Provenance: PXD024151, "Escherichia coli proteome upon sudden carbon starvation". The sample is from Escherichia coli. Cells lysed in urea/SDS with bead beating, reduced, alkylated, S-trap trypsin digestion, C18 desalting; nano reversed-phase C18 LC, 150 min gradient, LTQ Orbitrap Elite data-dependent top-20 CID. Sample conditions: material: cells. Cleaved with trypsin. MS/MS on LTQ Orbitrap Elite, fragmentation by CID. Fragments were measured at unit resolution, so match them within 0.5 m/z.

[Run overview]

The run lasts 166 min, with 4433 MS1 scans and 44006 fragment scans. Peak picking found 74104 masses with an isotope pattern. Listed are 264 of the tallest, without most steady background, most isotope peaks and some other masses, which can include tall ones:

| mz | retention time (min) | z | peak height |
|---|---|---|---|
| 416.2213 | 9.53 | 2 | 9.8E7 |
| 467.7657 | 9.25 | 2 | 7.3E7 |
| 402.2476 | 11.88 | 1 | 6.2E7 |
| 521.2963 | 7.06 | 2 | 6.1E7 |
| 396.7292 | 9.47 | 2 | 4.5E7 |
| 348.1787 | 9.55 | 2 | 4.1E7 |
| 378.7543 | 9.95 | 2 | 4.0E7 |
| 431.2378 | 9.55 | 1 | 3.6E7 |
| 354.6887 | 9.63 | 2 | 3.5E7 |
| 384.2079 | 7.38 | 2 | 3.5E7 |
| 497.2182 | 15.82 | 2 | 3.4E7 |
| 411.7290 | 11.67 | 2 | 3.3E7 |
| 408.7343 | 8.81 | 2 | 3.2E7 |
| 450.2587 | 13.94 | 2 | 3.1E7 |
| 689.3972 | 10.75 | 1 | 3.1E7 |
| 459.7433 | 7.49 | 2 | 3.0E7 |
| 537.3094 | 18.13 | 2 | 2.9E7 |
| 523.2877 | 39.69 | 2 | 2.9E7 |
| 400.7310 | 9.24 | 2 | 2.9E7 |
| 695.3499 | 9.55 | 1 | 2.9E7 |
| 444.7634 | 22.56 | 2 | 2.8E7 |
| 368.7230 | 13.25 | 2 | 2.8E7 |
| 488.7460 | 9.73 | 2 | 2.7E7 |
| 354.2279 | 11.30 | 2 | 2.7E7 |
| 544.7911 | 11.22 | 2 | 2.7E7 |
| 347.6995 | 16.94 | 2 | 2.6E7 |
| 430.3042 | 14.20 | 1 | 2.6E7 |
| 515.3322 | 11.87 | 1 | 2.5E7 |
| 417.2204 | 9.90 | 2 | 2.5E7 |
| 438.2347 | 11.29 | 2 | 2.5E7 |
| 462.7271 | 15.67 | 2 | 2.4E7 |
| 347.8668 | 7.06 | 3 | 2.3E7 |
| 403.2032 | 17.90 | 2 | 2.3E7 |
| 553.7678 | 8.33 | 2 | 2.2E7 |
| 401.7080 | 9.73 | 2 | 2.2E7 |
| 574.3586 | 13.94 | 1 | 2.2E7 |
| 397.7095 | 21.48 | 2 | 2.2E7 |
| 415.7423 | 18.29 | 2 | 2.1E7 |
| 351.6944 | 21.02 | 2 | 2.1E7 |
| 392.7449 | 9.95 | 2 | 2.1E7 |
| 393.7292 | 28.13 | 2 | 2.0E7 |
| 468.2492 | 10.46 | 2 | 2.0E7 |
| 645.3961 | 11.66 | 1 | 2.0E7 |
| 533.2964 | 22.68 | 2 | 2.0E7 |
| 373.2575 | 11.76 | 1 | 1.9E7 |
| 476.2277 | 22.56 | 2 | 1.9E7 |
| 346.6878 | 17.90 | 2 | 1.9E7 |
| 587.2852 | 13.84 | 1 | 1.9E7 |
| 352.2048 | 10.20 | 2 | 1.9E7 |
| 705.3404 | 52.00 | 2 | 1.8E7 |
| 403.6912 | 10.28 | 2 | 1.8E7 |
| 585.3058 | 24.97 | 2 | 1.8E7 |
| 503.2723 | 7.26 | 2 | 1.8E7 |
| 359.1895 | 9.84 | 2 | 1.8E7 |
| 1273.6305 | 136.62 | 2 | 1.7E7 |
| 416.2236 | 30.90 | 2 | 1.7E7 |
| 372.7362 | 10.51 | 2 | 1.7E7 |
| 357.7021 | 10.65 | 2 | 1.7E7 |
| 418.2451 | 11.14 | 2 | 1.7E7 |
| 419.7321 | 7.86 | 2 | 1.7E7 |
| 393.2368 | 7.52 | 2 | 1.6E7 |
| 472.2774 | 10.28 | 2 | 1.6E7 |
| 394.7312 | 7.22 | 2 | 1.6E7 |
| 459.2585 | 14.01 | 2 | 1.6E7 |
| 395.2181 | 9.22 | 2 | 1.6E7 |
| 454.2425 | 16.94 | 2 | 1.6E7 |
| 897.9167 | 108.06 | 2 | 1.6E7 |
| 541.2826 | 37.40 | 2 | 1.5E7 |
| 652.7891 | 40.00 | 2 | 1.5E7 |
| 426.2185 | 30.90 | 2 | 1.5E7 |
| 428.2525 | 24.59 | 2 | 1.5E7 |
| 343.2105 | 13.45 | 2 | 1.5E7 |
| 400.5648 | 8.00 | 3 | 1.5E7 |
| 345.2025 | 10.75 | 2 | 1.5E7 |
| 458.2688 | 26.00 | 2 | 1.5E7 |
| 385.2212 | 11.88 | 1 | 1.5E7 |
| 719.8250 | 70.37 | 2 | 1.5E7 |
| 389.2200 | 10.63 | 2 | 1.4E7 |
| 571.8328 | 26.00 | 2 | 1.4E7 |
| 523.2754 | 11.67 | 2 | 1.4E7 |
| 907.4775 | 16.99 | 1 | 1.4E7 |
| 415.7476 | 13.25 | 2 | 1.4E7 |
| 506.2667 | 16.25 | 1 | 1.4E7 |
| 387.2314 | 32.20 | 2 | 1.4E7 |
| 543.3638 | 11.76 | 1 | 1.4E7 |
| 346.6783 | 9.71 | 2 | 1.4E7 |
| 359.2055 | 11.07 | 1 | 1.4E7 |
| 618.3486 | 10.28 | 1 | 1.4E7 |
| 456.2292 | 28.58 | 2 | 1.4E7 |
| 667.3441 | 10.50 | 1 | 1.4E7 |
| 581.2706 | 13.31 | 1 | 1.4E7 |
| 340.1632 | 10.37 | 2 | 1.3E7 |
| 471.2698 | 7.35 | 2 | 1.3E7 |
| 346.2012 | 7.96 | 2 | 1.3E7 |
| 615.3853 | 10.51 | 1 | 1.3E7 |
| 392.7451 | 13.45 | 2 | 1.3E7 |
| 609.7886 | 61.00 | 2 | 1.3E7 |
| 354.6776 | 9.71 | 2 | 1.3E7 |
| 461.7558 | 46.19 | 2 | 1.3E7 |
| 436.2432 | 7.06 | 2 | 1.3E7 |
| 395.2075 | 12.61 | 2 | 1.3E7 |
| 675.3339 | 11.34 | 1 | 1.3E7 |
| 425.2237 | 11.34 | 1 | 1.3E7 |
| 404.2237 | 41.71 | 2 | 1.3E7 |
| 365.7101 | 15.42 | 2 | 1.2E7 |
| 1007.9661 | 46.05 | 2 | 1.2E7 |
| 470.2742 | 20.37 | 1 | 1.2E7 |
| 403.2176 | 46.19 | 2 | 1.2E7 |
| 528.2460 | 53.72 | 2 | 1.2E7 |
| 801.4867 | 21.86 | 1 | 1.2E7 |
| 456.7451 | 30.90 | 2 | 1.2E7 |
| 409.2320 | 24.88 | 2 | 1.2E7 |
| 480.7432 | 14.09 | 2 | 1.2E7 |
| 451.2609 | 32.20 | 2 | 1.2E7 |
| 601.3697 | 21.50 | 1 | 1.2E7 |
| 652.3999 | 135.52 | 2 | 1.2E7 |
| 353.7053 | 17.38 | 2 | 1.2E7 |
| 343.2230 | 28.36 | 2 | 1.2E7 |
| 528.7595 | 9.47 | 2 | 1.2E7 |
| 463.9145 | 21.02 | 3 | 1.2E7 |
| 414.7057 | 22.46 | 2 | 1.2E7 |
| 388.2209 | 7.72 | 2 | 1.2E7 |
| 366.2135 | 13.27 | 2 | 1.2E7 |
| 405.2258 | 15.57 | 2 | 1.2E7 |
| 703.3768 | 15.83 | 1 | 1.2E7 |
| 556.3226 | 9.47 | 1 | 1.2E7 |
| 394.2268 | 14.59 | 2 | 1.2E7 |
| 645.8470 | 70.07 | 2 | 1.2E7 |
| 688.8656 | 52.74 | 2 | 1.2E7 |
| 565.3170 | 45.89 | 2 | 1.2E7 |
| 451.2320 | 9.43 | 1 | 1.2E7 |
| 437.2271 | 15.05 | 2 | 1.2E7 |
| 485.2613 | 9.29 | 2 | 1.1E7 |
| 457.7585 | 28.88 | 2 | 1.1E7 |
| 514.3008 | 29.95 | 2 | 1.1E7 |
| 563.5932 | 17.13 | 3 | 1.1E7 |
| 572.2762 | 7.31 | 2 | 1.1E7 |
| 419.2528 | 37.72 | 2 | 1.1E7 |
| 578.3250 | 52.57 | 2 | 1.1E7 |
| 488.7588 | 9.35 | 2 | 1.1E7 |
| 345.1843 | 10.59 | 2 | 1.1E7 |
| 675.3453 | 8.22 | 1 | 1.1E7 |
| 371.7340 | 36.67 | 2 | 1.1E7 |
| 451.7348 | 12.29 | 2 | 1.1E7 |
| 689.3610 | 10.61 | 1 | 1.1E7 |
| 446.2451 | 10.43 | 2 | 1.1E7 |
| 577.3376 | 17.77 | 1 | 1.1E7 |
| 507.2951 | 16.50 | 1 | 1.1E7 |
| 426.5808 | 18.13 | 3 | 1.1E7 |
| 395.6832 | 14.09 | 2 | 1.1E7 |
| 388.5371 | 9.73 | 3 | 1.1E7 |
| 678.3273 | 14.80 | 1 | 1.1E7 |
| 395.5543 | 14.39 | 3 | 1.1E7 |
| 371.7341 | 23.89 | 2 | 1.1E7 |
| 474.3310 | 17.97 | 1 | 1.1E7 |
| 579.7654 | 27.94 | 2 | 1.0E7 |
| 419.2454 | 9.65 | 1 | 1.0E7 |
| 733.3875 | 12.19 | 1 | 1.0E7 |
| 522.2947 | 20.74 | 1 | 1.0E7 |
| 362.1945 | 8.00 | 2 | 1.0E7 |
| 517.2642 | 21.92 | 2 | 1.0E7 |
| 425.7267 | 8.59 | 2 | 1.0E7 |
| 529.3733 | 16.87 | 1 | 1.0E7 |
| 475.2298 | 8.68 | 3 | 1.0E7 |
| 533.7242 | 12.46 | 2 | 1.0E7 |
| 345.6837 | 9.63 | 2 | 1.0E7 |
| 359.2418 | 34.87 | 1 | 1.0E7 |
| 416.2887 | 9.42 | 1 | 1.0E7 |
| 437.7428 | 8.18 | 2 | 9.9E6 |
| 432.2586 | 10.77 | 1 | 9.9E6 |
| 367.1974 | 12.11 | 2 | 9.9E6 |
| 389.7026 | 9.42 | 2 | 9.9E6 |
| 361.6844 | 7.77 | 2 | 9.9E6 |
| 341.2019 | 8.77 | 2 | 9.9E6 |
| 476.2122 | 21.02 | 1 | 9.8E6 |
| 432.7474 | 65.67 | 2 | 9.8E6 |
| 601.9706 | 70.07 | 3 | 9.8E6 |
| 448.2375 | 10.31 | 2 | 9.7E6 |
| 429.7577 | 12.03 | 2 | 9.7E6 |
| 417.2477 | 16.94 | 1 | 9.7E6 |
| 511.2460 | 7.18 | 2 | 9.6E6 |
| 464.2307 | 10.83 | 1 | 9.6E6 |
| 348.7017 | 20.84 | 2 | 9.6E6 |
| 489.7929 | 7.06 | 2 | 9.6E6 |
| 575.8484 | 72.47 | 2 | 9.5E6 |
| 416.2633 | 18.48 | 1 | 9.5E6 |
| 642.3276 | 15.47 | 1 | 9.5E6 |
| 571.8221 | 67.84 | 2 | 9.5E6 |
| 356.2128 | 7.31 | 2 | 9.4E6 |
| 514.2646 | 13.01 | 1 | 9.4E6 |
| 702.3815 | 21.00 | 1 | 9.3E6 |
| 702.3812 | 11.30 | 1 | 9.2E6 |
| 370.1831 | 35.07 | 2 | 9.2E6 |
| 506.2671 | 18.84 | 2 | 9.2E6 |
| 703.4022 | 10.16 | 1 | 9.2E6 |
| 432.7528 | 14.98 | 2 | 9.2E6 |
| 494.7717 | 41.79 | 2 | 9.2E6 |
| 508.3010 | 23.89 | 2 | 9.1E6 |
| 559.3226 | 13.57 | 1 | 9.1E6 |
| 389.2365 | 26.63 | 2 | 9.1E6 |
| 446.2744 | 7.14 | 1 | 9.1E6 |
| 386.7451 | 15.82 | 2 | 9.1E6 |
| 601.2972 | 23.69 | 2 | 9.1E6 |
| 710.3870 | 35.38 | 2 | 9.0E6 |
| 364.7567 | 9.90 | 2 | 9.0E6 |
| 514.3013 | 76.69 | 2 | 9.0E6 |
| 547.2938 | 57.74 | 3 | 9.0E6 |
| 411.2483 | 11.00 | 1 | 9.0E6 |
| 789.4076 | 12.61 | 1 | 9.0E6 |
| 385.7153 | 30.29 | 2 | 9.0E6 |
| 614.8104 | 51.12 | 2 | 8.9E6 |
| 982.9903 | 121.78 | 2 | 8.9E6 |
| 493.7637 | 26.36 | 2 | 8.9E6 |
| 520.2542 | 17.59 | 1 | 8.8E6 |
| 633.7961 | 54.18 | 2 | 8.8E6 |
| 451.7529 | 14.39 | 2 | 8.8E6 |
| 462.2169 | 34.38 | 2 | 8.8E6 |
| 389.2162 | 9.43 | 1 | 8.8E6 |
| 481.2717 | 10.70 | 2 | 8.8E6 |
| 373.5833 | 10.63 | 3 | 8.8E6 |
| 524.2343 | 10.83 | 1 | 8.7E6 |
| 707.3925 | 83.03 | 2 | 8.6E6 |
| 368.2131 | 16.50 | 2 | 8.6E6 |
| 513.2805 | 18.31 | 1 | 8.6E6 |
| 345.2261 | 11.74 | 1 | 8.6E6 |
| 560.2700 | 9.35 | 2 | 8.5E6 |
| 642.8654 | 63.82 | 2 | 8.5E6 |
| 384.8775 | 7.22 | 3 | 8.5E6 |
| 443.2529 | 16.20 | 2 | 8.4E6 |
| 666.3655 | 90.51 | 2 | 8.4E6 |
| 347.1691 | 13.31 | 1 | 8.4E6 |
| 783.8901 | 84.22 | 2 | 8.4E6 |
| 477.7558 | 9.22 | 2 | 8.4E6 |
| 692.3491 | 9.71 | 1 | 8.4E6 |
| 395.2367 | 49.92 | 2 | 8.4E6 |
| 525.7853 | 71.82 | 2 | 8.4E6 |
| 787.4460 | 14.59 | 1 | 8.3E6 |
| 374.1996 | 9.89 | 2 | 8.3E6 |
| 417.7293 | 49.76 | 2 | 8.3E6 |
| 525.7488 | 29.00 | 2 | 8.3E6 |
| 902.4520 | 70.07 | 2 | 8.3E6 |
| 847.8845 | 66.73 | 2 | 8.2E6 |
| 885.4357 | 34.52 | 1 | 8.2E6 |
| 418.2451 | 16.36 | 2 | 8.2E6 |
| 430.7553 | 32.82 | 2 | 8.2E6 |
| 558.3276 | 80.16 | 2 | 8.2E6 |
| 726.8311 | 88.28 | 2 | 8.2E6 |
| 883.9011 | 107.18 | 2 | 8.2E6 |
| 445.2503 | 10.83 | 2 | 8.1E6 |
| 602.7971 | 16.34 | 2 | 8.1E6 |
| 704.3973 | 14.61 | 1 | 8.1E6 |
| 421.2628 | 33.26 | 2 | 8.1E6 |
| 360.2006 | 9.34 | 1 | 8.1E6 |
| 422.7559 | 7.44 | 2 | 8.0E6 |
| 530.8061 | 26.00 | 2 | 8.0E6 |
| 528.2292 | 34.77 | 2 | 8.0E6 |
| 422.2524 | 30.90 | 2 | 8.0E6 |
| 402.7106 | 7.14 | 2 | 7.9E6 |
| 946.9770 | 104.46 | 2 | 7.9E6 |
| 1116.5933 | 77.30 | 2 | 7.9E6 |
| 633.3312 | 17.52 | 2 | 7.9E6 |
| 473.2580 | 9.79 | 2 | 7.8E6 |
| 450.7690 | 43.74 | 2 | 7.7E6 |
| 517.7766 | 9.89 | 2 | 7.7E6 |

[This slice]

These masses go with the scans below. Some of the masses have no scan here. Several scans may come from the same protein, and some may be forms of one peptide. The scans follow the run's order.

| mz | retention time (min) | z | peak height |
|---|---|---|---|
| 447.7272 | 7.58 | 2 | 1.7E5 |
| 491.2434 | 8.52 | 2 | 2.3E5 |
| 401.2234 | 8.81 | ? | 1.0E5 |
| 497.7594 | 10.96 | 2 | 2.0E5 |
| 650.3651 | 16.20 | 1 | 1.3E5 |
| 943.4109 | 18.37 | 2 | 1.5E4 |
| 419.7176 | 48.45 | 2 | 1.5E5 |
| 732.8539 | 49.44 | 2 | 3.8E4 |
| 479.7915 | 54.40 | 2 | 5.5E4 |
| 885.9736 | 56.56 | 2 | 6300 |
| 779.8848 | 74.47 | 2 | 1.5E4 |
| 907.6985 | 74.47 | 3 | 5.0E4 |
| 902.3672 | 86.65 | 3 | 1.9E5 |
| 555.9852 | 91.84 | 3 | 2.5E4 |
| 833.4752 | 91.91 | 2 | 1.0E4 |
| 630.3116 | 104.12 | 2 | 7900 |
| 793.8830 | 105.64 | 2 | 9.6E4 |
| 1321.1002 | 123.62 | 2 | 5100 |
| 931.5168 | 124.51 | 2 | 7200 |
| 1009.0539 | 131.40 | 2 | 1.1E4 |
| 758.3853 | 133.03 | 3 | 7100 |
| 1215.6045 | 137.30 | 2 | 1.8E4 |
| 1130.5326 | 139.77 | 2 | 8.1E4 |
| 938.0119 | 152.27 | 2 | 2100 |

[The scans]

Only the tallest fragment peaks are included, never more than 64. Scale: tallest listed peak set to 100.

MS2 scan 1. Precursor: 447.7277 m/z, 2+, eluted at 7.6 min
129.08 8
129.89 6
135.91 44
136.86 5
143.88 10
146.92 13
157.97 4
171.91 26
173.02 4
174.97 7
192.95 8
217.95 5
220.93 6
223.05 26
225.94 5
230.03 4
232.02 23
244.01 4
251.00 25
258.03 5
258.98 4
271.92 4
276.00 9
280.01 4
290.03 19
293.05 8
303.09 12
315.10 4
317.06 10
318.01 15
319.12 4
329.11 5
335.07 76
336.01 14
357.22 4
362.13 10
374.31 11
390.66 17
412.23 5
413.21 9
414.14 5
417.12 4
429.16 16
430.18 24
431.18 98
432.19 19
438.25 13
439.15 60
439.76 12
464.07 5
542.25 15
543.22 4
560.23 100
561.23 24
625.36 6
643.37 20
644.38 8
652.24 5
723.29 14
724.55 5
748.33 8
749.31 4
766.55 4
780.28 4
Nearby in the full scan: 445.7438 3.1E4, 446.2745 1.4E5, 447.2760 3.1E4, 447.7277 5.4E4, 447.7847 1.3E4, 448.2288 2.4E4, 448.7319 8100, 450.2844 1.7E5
Proposed peptide: NGYEGARK [near certain, 99%]
Fragment matches: {"y5": 560.23, "y4": 431.18, "b3": 335.07, "imm. Y": 135.91, "b2": 171.91, "y5 13C": 561.23, "y4 13C": 432.19, "y7^2+": 390.66, "b3-NH3": 318.01, "y5-H2O": 542.25, "y6": 723.29, "y1": 146.92, "y2": 303.09, "y3": 374.31, "y6^2+": 362.13, "b3-H2O": 317.06, "y4-H2O": 413.21, "y1-H2O": 129.08, "b7": 748.33, "b4": 464.07, "b7 13C": 749.31, "y3-NH3": 357.22, "y7": 780.28}

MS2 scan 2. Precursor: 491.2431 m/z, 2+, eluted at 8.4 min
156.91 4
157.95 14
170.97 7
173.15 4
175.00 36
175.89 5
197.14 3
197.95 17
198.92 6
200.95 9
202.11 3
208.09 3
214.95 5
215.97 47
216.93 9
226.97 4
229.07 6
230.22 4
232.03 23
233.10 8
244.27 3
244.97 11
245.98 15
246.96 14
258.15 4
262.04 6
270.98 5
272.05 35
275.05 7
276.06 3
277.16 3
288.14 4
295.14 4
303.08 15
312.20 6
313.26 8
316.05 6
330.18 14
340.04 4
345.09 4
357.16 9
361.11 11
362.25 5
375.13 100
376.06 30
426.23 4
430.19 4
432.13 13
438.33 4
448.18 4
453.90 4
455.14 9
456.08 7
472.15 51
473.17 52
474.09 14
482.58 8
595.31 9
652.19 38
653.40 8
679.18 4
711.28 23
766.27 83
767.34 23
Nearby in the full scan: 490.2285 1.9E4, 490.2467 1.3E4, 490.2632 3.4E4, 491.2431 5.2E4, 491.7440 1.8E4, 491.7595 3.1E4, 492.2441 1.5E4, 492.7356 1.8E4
Proposed peptide: SKNGYEGAR [near certain, 99%]
Fragment matches: {"y7": 766.27, "b2": 215.97, "y6": 652.19, "y1": 175.00, "y7 13C": 767.34, "b2-H2O": 197.95, "y2": 245.98, "y3": 303.08, "y1-NH3": 157.95, "b3": 330.18, "y4": 432.13, "y5": 595.31, "y2-NH3": 229.07, "b6": 679.18}

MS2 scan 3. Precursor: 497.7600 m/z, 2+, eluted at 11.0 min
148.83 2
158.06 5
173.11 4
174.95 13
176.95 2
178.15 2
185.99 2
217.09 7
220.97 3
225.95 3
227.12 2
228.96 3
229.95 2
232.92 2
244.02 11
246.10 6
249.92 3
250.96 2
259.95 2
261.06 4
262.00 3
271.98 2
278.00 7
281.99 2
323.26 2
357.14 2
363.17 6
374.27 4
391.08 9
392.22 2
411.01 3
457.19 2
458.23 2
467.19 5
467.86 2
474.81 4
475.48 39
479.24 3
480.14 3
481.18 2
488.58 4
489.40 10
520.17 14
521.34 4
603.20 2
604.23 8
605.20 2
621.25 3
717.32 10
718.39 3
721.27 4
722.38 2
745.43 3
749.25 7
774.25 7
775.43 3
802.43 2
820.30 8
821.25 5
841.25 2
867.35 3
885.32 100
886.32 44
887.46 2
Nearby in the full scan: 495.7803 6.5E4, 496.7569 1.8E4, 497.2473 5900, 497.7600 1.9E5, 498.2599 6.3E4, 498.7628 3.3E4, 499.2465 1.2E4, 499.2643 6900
Proposed peptide: YVSRDQAR [very likely, 90%]
Fragment matches: {"y1": 174.95, "b7": 820.30, "b5-NH3": 604.23, "b6": 749.25, "y2": 246.10, "y1-NH3": 158.06, "b7 13C": 821.25, "y3": 374.27, "b5": 621.25, "y3-NH3": 357.14, "b7-H2O": 802.43, "b5-NH3 13C": 605.20, "b5-H2O": 603.20}

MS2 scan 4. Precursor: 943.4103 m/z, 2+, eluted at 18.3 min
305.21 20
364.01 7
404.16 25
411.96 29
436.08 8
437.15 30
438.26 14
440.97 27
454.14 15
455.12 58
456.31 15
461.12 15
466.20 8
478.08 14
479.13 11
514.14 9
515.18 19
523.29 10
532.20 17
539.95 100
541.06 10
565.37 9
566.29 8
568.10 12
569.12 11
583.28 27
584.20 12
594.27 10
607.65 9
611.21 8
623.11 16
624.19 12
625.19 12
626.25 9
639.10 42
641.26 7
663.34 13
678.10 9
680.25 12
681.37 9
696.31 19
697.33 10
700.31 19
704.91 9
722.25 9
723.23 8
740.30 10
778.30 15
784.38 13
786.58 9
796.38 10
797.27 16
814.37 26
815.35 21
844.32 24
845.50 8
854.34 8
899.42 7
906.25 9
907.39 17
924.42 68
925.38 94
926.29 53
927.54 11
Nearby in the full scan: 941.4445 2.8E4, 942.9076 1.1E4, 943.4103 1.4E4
Proposed peptide: none found

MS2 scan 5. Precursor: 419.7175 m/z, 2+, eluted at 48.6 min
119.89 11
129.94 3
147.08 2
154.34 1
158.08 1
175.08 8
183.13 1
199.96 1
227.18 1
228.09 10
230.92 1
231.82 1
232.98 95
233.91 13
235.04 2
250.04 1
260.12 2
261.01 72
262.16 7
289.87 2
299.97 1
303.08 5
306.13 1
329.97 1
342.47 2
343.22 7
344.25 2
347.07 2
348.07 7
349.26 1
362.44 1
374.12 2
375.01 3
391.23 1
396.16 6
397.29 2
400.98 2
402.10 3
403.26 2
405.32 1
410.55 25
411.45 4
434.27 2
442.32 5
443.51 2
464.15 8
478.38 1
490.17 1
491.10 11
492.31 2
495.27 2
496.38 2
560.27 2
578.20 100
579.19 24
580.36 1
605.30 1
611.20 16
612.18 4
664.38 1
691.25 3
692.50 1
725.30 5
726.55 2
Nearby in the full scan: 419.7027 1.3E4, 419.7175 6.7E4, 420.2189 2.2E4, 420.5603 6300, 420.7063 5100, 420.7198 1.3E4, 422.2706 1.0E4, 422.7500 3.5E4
Proposed peptide: LFSGMQR [near certain, 99%]
Fragment matches: {"y5": 578.20, "a2": 232.98, "b2": 261.01, "p-H2O^2+": 410.55, "y5 13C": 579.19, "imm. F": 119.89, "y4": 491.10, "y1": 175.08, "b3": 348.07, "y6": 725.30, "y2": 303.08, "y3": 434.27}

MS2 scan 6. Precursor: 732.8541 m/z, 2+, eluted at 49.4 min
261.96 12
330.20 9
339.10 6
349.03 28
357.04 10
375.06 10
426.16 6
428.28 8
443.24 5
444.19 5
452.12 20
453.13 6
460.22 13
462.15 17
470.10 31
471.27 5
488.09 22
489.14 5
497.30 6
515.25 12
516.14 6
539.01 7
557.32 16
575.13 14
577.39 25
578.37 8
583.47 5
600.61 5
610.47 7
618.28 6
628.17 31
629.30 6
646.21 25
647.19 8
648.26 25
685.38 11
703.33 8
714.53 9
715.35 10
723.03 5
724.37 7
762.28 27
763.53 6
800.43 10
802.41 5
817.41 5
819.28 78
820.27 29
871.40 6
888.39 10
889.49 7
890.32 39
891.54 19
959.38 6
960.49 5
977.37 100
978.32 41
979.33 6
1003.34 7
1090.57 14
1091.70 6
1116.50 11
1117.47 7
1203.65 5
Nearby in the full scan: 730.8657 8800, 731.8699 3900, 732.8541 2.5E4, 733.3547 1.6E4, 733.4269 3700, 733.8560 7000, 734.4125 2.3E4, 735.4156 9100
Proposed peptide: GTSEISAGNADLSSR [near certain, 99%]
Fragment matches: {"y10": 977.37, "y8": 819.28, "y10 13C": 978.32, "y9": 890.32, "b5-H2O": 470.10, "b7-H2O": 628.17, "y8 13C": 820.27, "y3": 349.03, "y7": 762.28, "y6": 648.26, "y5": 577.39, "b7": 646.21, "b5": 488.09, "y4": 462.15, "b6": 575.13, "y11": 1090.57, "a5": 460.22, "y2": 261.96, "b12": 1116.50, "b4-H2O": 357.04, "b10": 888.39, "b4": 375.06, "y5 13C": 578.37, "b8": 703.33, "b7 13C": 647.19, "b10 13C": 889.49, "b11": 1003.34, "b12 13C": 1117.47, "b10-NH3": 871.40, "y11 13C": 1091.70, "b7-H2O 13C": 629.30, "a7": 618.28, "y10-H2O": 959.38, "b5-H2O 13C": 471.27, "b9": 817.41}

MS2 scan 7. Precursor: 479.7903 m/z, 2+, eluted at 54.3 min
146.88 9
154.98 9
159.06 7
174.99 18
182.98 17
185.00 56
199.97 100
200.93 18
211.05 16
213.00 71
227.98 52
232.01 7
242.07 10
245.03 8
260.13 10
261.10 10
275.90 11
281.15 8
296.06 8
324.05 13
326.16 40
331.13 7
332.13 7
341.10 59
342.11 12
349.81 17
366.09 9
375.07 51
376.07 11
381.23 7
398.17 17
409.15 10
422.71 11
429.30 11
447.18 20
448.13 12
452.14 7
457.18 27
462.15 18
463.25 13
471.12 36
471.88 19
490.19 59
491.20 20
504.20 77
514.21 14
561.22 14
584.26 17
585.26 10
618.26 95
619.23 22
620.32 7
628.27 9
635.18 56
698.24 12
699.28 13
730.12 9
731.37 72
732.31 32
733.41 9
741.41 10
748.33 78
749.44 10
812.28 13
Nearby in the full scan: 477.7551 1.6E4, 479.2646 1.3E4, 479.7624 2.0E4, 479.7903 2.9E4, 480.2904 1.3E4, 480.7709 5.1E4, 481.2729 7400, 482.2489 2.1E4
Proposed peptide: NLLKDVTR [near certain, 99%]
Fragment matches: {"a2": 199.97, "y5": 618.26, "y6": 731.37, "y4": 490.19, "b3": 341.10, "b2": 227.98, "y3": 375.07, "y6 13C": 732.31, "y5 13C": 619.23, "y4 13C": 491.20, "y1": 174.99, "b5": 584.26, "b2-NH3": 211.05, "b3-NH3": 324.05, "y3 13C": 376.07, "y7^2+": 422.71, "y6^2+": 366.09, "b4-NH3": 452.14}

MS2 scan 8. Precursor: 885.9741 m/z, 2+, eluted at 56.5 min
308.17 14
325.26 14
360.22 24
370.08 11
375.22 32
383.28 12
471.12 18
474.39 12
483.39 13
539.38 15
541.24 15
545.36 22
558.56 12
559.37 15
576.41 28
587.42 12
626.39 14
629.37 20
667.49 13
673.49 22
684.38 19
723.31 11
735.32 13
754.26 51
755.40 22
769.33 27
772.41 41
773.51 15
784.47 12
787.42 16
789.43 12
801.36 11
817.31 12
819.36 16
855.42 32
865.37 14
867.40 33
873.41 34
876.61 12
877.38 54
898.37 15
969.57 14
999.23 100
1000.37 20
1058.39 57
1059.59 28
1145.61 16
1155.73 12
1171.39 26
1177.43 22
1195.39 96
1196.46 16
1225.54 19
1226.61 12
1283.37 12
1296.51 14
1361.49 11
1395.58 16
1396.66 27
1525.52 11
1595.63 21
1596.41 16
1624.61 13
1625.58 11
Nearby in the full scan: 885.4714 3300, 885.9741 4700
Proposed peptide: NAREQLGLSQQAVAER selected as M+1 [near certain, 99%]
Fragment matches: {"y10": 1058.39, "p-NH3^2+": 877.38, "y3": 375.22, "b7": 769.33, "y11": 1171.39, "y6": 673.49, "y5": 545.36, "b15": 1595.63, "b11": 1225.54, "a6": 684.38, "b4": 471.12, "b13": 1395.58, "b12": 1296.51, "b3-NH3": 325.26, "b9": 969.57, "b8-NH3": 865.37, "p-H2O^2+": 876.61, "y4": 474.39, "b11 13C": 1226.61, "y7": 801.36}

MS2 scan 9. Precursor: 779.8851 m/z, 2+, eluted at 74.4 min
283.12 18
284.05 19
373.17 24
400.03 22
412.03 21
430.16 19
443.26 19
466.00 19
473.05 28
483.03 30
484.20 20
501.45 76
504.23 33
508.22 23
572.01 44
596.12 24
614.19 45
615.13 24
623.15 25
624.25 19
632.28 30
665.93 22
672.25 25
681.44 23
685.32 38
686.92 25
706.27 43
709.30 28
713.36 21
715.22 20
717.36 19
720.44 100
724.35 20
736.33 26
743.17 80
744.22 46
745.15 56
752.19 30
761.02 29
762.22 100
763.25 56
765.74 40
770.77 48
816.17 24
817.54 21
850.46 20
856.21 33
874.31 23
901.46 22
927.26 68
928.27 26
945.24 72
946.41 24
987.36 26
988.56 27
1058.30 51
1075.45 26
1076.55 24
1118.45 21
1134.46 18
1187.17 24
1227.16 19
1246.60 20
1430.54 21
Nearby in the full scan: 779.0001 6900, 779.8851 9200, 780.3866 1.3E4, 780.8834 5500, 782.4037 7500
Proposed peptide: AAGGNNTSGSKGQNAPK [very likely, 90%]
Fragment matches: {"b11": 945.24, "p-H2O^2+": 770.77, "y6": 614.19, "b11 13C": 946.41, "y6 13C": 615.13, "b10": 817.54, "b9-NH3": 713.36, "y7-H2O": 724.35}

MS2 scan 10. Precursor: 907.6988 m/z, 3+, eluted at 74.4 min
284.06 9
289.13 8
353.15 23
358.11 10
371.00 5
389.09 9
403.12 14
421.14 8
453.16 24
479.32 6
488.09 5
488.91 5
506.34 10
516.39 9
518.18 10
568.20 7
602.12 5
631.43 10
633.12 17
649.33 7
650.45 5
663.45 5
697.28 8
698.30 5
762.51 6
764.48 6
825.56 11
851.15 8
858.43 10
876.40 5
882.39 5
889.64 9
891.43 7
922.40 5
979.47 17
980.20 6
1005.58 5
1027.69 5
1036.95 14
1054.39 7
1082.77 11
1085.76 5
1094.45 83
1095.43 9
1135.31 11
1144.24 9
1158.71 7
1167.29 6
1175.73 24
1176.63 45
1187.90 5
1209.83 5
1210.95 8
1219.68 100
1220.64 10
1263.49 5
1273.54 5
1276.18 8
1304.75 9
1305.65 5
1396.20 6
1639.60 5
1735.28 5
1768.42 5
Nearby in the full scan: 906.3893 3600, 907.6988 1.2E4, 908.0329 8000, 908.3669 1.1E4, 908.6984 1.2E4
Proposed peptide: LGLSYDDDEEEEEDEKQEDM[+15.9949]MR [toss-up, 55%] or LGLSYDDDEEEEEDEKQEDMM[+15.9949]R [toss-up, 45%]
Positional isomers that this scan does not fully resolve.
Fragment matches (top candidate): {"y19^2+": 1219.68, "y17^2+": 1094.45, "y3": 453.16, "b4-H2O": 353.15, "y15^2+": 979.47, "y16^2+": 1036.95, "b19^2+": 1135.31, "y6": 825.56, "y8": 1082.77, "a5": 506.34, "b6-H2O": 631.43, "b5-H2O": 516.39, "y21^2+": 1304.75, "b3": 284.06, "y5": 697.28, "y2-NH3": 289.13, "y20^2+": 1276.18, "y20^3+": 851.15, "b6": 649.33, "y4": 568.20, "b7": 764.48, "b14": 1639.60}

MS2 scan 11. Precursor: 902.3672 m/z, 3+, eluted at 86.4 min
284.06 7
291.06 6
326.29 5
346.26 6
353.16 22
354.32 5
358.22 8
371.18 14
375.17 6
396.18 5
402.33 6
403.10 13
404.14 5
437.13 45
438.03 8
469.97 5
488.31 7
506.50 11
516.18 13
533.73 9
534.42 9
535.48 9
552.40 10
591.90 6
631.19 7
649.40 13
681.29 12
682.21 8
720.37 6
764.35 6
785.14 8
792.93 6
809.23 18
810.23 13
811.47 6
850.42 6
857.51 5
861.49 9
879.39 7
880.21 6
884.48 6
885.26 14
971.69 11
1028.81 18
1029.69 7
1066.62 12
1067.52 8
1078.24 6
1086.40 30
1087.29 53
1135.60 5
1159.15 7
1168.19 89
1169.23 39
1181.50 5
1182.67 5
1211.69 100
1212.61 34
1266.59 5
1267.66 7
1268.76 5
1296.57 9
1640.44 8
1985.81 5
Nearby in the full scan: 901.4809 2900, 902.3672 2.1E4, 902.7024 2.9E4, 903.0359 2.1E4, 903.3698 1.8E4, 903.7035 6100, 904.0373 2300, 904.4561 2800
Proposed peptide: LGLSYDDDEEEEEDEKQEDMMR [near certain, 99%]
Fragment matches: {"y19^2+": 1211.69, "y18^2+": 1168.19, "y3": 437.13, "y17^2+": 1086.40, "b4-H2O": 353.16, "y6": 809.23, "y16^2+": 1028.81, "b15^2+": 885.26, "b4": 371.18, "b5-H2O": 516.18, "b6": 649.40, "y8": 1066.62, "y5": 681.29, "y15^2+": 971.69, "y4": 552.40, "y8^2+": 533.73, "b5": 534.42, "y21^2+": 1296.57, "b8-H2O": 861.49, "y3 13C": 438.03, "y12^2+": 785.14, "y8 13C": 1067.52, "b8": 879.39, "y18-H2O^2+": 1159.15, "b3": 284.06, "y11^2+": 720.37, "b7": 764.35, "b4-H2O 13C": 354.32, "b11": 1266.59, "y9": 1181.50}

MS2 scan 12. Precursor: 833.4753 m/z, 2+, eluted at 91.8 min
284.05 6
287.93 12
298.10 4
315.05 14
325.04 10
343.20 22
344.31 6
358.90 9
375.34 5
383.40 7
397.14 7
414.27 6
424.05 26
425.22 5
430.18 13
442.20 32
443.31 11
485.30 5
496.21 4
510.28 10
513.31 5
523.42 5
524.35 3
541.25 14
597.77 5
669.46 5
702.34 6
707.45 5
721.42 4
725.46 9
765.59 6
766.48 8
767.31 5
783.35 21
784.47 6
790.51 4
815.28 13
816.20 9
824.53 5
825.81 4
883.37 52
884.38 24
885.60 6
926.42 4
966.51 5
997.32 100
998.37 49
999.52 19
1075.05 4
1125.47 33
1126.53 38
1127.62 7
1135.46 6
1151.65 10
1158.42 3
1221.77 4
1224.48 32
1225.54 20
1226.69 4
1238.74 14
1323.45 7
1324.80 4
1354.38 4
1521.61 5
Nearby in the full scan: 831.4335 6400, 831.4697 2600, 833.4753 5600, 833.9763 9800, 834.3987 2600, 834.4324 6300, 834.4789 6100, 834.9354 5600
Proposed peptide: SAALVVKNPYLTYAR [very likely, 90%]
Fragment matches: {"y8": 997.32, "y7": 883.37, "y8 13C": 998.37, "y9": 1125.47, "b5": 442.20, "y10": 1224.48, "b5-H2O": 424.05, "y7 13C": 884.38, "b4": 343.20, "b8": 783.35, "y10 13C": 1225.54, "b6": 541.25, "a4": 315.05, "b5 13C": 443.31, "y4": 510.28, "b4-H2O": 325.04, "b8-NH3": 766.48, "b8 13C": 784.47, "a5": 414.27, "b5-H2O 13C": 425.22, "b7": 669.46, "p-H2O^2+": 824.53, "a6": 513.31}

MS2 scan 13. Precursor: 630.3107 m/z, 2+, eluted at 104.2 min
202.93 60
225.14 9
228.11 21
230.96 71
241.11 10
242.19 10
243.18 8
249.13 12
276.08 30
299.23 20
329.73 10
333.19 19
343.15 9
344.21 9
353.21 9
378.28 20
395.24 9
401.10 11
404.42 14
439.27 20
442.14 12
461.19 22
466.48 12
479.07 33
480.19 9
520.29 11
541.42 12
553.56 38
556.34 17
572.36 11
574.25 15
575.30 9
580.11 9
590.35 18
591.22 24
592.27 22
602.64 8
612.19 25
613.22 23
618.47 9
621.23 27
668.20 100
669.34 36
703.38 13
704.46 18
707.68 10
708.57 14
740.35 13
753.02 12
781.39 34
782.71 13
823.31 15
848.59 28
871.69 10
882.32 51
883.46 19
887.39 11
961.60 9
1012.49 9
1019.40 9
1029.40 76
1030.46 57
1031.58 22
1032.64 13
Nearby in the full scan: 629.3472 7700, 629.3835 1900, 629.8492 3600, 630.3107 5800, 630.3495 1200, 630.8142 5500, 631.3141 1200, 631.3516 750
Proposed peptide: MVFTLDNYTR [near certain, 99%]
Fragment matches: {"y5": 668.20, "y8": 1029.40, "b2": 230.96, "a2": 202.93, "y8 13C": 1030.46, "y7": 882.32, "y5 13C": 669.34, "y6": 781.39, "b4": 479.07, "y2": 276.08, "p-H2O^2+": 621.23, "b4-H2O": 461.19, "y3": 439.27, "b3": 378.28, "y7 13C": 883.46, "b5-H2O": 574.25, "b4 13C": 480.19}

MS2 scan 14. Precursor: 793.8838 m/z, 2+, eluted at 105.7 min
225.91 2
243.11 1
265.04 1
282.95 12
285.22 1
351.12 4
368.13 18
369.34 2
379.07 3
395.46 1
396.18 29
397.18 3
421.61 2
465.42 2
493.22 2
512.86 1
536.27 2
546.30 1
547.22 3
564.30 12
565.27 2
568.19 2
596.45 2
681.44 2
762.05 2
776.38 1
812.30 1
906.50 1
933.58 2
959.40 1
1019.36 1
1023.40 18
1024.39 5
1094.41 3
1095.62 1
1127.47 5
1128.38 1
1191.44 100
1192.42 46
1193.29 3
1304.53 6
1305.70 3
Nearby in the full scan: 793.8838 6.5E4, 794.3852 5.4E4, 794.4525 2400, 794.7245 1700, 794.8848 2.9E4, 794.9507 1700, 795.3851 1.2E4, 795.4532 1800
Proposed peptide: GPQLPAPNMLM[+15.9949]MDR [likely, 70%] or GPQLPAPNMLMM[+15.9949]DR [long shot, 25%]
Positional isomers that this scan does not fully resolve.
Fragment matches (top candidate): {"y10": 1191.44, "y10 13C": 1192.42, "b4": 396.18, "y8": 1023.40, "a4": 368.13, "b3": 282.95, "b6": 564.30, "y11": 1304.53, "y8 13C": 1024.39, "b4 13C": 397.18, "b4-NH3": 379.07, "y9": 1094.41, "b6-NH3": 547.22, "y11 13C": 1305.70, "y5": 681.44, "b5": 493.22, "b6 13C": 565.27, "y4": 568.19, "b3-H2O": 265.04, "y6": 812.30, "b6-H2O": 546.30}

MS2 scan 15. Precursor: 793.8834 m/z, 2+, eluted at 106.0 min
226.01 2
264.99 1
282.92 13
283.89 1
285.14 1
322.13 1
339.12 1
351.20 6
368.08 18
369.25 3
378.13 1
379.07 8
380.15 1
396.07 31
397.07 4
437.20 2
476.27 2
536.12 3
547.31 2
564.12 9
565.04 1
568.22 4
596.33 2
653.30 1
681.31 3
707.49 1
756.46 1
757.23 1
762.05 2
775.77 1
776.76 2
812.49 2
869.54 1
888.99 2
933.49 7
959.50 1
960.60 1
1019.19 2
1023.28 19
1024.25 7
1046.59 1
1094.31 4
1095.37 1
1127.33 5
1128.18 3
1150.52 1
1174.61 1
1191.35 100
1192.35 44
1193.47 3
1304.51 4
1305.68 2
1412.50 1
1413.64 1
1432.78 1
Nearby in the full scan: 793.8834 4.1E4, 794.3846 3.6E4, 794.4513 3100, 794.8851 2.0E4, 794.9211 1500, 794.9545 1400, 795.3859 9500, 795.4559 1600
Proposed peptide: GPQLPAPNMLMM[+15.9949]DR [very likely, 95%]
Fragment matches: {"y10": 1191.35, "y10 13C": 1192.35, "b4": 396.07, "y8": 1023.28, "a4": 368.08, "b3": 282.92, "b6": 564.12, "b4-NH3": 379.07, "y8 13C": 1024.25, "y11": 1304.51, "y4": 568.22, "y9": 1094.31, "b4 13C": 397.07, "y5": 681.31, "a6": 536.12, "y10^2+": 596.33, "y3": 437.20, "y11 13C": 1305.68, "b6 13C": 565.04, "y9 13C": 1095.37, "b4-NH3 13C": 380.15, "b13": 1412.50, "b13 13C": 1413.64}

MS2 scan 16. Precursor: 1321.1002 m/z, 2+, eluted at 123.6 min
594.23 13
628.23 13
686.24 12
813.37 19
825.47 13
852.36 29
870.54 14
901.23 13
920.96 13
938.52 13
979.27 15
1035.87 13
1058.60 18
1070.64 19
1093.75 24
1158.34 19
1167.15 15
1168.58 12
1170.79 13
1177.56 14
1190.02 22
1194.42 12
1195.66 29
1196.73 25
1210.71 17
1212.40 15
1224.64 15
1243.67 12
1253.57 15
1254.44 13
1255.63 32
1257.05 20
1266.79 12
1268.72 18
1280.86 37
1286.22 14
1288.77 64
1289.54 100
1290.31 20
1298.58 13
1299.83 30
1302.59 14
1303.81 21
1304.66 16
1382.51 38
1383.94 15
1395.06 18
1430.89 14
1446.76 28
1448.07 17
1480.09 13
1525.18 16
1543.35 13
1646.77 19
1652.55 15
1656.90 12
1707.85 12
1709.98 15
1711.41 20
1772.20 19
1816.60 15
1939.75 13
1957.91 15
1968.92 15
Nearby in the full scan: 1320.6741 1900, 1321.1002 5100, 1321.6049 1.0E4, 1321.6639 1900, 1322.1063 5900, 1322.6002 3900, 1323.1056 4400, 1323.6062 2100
Proposed peptide: unknown

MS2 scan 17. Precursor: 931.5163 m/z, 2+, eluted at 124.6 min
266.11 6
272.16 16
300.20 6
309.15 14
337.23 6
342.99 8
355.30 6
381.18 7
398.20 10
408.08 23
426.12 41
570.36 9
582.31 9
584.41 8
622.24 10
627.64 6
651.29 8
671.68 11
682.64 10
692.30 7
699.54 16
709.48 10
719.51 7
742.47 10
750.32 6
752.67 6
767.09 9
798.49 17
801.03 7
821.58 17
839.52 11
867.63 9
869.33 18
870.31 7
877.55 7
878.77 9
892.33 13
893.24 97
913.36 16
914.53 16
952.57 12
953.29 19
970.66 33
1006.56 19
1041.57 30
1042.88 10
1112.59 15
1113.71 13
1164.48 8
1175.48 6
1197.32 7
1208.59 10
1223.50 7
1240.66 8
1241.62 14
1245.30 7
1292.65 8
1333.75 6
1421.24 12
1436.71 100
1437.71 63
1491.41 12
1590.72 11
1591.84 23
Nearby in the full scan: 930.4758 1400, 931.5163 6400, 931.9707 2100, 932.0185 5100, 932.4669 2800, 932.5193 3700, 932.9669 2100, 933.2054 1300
Proposed peptide: SGPLAPVQAATAVEQAVPR [near certain, 99%]
Fragment matches: {"y14": 1436.71, "y14 13C": 1437.71, "b5": 426.12, "y9": 970.66, "y10": 1041.57, "b5-H2O": 408.08, "y8": 869.33, "b9": 821.58, "y7": 798.49, "y2": 272.16, "y6": 699.54, "y11": 1112.59, "b10": 892.33, "y11 13C": 1113.71, "y9-H2O": 952.57, "b17": 1590.72, "b7": 622.24, "a5": 398.20, "y5": 570.36, "y12": 1240.66, "b14": 1292.65, "y8 13C": 870.31, "y12-NH3": 1223.50, "b4": 355.30, "b4-H2O": 337.23, "b8": 750.32}

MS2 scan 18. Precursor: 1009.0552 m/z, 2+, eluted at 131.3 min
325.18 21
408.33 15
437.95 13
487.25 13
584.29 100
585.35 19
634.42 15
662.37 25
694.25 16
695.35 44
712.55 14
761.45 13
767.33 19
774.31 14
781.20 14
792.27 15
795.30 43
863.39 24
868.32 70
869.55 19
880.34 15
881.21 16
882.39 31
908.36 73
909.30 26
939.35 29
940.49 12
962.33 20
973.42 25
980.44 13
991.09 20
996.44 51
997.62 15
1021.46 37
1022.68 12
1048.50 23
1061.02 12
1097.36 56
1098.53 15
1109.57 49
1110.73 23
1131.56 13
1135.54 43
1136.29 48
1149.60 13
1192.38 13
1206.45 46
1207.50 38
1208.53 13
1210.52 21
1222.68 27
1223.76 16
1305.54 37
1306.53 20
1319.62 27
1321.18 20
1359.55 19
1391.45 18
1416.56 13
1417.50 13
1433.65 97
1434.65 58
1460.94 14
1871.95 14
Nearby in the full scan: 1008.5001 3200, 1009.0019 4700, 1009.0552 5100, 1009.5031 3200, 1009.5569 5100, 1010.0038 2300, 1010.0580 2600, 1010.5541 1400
Proposed peptide: [-17.0265]-QPFSNTHLINGIQPNLLK [near certain, 99%]
Fragment matches: {"y5": 584.29, "b13": 1433.65, "b8": 908.36, "b13 13C": 1434.65, "y9": 996.44, "y10": 1109.57, "y6-NH3": 695.35, "b10": 1135.54, "b7": 795.30, "b9": 1021.46, "b12": 1305.54, "y8": 882.39, "y11": 1222.68, "b8 13C": 909.30, "y10 13C": 1110.73, "b12 13C": 1306.53, "y5 13C": 585.35, "a7": 767.33, "y11 13C": 1223.76, "y9 13C": 997.62, "a8": 880.34, "y13": 1460.94, "y6": 712.55, "b13-NH3": 1416.56, "b13-NH3 13C": 1417.50, "y4": 487.25, "b11": 1192.38}

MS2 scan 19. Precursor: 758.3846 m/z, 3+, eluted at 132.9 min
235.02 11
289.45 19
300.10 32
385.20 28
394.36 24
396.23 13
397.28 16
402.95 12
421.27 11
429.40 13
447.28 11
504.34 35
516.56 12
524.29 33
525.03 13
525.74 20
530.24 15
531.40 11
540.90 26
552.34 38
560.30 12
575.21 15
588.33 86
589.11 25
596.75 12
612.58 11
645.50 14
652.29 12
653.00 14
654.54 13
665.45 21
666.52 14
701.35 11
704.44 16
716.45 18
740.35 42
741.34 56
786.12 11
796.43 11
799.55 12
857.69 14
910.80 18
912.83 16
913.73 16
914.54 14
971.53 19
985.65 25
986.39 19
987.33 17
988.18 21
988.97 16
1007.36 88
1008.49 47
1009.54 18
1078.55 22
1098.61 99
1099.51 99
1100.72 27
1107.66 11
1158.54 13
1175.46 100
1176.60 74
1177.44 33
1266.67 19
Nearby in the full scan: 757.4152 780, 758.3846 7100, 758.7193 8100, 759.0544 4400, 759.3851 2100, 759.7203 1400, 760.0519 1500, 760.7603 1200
Proposed peptide: GELFGAKGPQLPAPNMLMMDR [near certain, 99%]
Fragment matches: {"y10": 1175.46, "b11": 1098.61, "y8": 1007.36, "y10^2+": 588.33, "y10 13C": 1176.60, "y8 13C": 1008.49, "y4": 552.34, "b5": 504.34, "b3": 300.10, "b11-H2O^2+": 540.90, "b10": 985.65, "y9": 1078.55, "y5": 665.45, "b13": 1266.67, "b6": 575.21, "b9": 857.69, "b9^2+ or b4-H2O": 429.40, "b4": 447.28, "y14^2+": 786.12, "y6": 796.43, "y3": 421.27}

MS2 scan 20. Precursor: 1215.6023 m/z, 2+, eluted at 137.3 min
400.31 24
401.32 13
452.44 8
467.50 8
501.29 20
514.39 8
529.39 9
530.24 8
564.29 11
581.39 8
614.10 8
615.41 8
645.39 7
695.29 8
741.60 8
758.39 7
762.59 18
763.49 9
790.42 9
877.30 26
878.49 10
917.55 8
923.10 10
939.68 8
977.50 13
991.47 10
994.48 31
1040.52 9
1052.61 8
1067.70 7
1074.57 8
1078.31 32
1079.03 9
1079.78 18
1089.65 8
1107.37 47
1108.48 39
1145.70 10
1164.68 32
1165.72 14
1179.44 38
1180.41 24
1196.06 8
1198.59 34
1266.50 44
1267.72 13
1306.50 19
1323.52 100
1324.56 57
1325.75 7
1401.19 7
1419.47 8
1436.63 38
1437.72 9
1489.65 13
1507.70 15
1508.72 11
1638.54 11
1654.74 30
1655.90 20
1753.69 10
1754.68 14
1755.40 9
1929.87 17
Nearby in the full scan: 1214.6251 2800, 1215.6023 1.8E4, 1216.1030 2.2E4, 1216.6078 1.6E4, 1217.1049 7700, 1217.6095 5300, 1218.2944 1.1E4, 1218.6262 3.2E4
Proposed peptide: IAYDTLVM[+15.9949]ALGSTSNDFNTPGVK [near certain, 99%]
Fragment matches: {"y13": 1323.52, "y13 13C": 1324.56, "b10": 1107.37, "y12": 1266.50, "b10 13C": 1108.48, "y11": 1179.44, "y14": 1436.63, "y10": 1078.31, "b11": 1164.68, "b9": 994.48, "y16": 1654.74, "y8": 877.30, "y4": 400.31, "y11 13C": 1180.41, "y5": 501.29, "y16 13C": 1655.90, "y13-NH3": 1306.50, "y7": 762.59, "b18": 1929.87, "y15": 1507.70, "b11 13C": 1165.72, "y15-H2O": 1489.65, "b5": 564.29, "y15 13C": 1508.72, "y8 13C": 878.49, "y9": 991.47, "y17": 1753.69, "y7 13C": 763.49, "y14 13C": 1437.72, "b10-H2O": 1089.65, "y6": 615.41, "y11-H2O^2+": 581.39, "b7-H2O": 758.39}

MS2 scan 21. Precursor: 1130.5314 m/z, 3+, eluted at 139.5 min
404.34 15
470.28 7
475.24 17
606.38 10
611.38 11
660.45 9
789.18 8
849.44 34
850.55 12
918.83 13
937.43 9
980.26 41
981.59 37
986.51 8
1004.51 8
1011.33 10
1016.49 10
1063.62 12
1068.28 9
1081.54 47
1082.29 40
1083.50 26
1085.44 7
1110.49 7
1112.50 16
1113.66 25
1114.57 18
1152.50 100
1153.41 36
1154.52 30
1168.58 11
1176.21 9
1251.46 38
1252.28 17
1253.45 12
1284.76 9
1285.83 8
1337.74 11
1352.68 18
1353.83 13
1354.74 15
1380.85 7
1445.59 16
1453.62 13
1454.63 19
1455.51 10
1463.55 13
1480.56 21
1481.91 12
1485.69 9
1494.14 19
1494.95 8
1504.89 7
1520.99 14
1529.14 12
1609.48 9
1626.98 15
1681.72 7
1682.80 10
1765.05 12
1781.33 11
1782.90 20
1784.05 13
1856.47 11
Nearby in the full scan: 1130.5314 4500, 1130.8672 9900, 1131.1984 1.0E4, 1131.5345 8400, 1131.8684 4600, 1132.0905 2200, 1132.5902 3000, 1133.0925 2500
Proposed peptide: no confident match

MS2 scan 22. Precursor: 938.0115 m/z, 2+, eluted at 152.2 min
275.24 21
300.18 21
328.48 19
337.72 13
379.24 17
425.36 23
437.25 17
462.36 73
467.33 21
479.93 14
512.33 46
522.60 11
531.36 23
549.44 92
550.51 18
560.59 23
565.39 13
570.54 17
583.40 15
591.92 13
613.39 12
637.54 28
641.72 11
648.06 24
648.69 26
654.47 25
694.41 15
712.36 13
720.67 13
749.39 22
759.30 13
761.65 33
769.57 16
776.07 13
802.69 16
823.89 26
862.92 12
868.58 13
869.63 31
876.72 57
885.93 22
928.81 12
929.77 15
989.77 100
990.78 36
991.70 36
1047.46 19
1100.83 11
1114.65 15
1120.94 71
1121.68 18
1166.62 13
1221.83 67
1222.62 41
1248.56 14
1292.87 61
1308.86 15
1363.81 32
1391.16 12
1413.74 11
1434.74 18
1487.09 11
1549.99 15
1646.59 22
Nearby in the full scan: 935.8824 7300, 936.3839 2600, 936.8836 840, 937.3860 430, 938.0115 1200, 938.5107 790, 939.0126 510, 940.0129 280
Proposed peptide: LVNNAAATMIDIVSSVTR [near certain, 99%]
Fragment matches: {"y9": 989.77, "y5": 549.44, "y4": 462.36, "y10": 1120.94, "y11": 1221.83, "y12": 1292.87, "y8": 876.72, "b5": 512.33, "y9 13C": 990.78, "y7": 761.65, "y13": 1363.81, "b9-NH3": 869.63, "b7-NH3": 637.54, "y6": 648.69, "b7": 654.47, "y5-H2O": 531.36, "y14": 1434.74, "y5 13C": 550.51, "b6": 583.40, "b11": 1114.65, "b13-H2O": 1308.86, "b9-H2O": 868.58, "b6-H2O": 565.39, "b14": 1413.74}

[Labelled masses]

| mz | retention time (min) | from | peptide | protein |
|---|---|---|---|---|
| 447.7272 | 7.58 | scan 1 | NGYEGARK | nuoF |
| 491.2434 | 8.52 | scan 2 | SKNGYEGAR | nuoF |
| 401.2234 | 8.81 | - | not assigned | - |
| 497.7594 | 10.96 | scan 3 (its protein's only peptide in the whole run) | YVSRDQAR | Helicase (A0A9Q6ZA68) (rests on one peptide) |
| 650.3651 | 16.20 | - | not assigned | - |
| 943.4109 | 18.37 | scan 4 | not assigned | - |
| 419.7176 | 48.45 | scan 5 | LFSGMQR | rodZ |
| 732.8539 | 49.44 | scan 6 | GTSEISAGNADLSSR | trg |
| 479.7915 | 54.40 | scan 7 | NLLKDVTR | sdaB |
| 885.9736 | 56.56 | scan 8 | NAREQLGLSQQAVAER selected as M+1 | rodZ |
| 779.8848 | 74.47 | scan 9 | AAGGNNTSGSKGQNAPK | a variant or close relative of yihI |
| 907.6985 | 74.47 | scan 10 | LGLSYDDDEEEEEDEKQEDM[+15.9949]MR (site uncertain) | yihI |
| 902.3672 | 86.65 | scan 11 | LGLSYDDDEEEEEDEKQEDMMR | yihI |
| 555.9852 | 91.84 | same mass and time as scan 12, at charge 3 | SAALVVKNPYLTYAR | lpxD |
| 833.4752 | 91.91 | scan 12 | SAALVVKNPYLTYAR | lpxD |
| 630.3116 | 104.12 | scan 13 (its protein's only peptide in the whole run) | MVFTLDNYTR | potB (rests on one peptide) |
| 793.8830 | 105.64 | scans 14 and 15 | GPQLPAPNMLMM[+15.9949]DR | fabA |
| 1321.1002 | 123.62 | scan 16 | not assigned | - |
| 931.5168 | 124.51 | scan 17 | SGPLAPVQAATAVEQAVPR | mdtA |
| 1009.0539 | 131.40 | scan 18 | [-17.0265]-QPFSNTHLINGIQPNLLK | nuoF |
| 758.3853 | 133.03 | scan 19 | GELFGAKGPQLPAPNMLMMDR | fabA |
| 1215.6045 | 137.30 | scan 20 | IAYDTLVM[+15.9949]ALGSTSNDFNTPGVK | ndh |
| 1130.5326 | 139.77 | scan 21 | not assigned | - |
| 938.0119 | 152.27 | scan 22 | LVNNAAATMIDIVSSVTR | tap |

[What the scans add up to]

- Scans 1, 2 and 18: 3 peptides of NADH-quinone oxidoreductase subunit F (nuoF, P31979). These scans cover residues 31-40 and 425-442 of its 445 residues.
- Scans 5 and 8: 2 peptides of Cytoskeleton protein RodZ (rodZ, Q7ABM8). These scans cover residues 21-36 and 275-281 of its 337 residues.
- Scans 9, 10 and 11: 2 peptides of Der GTPase-activating protein YihI (yihI, P0A8H6) or of its close relatives.
- Scans 14, 15 and 19: 2 peptides of 3-hydroxydecanoyl-[acyl-carrier-protein] dehydratase (fabA, P0A6Q4). These scans cover residues 19-39 of its 172 residues.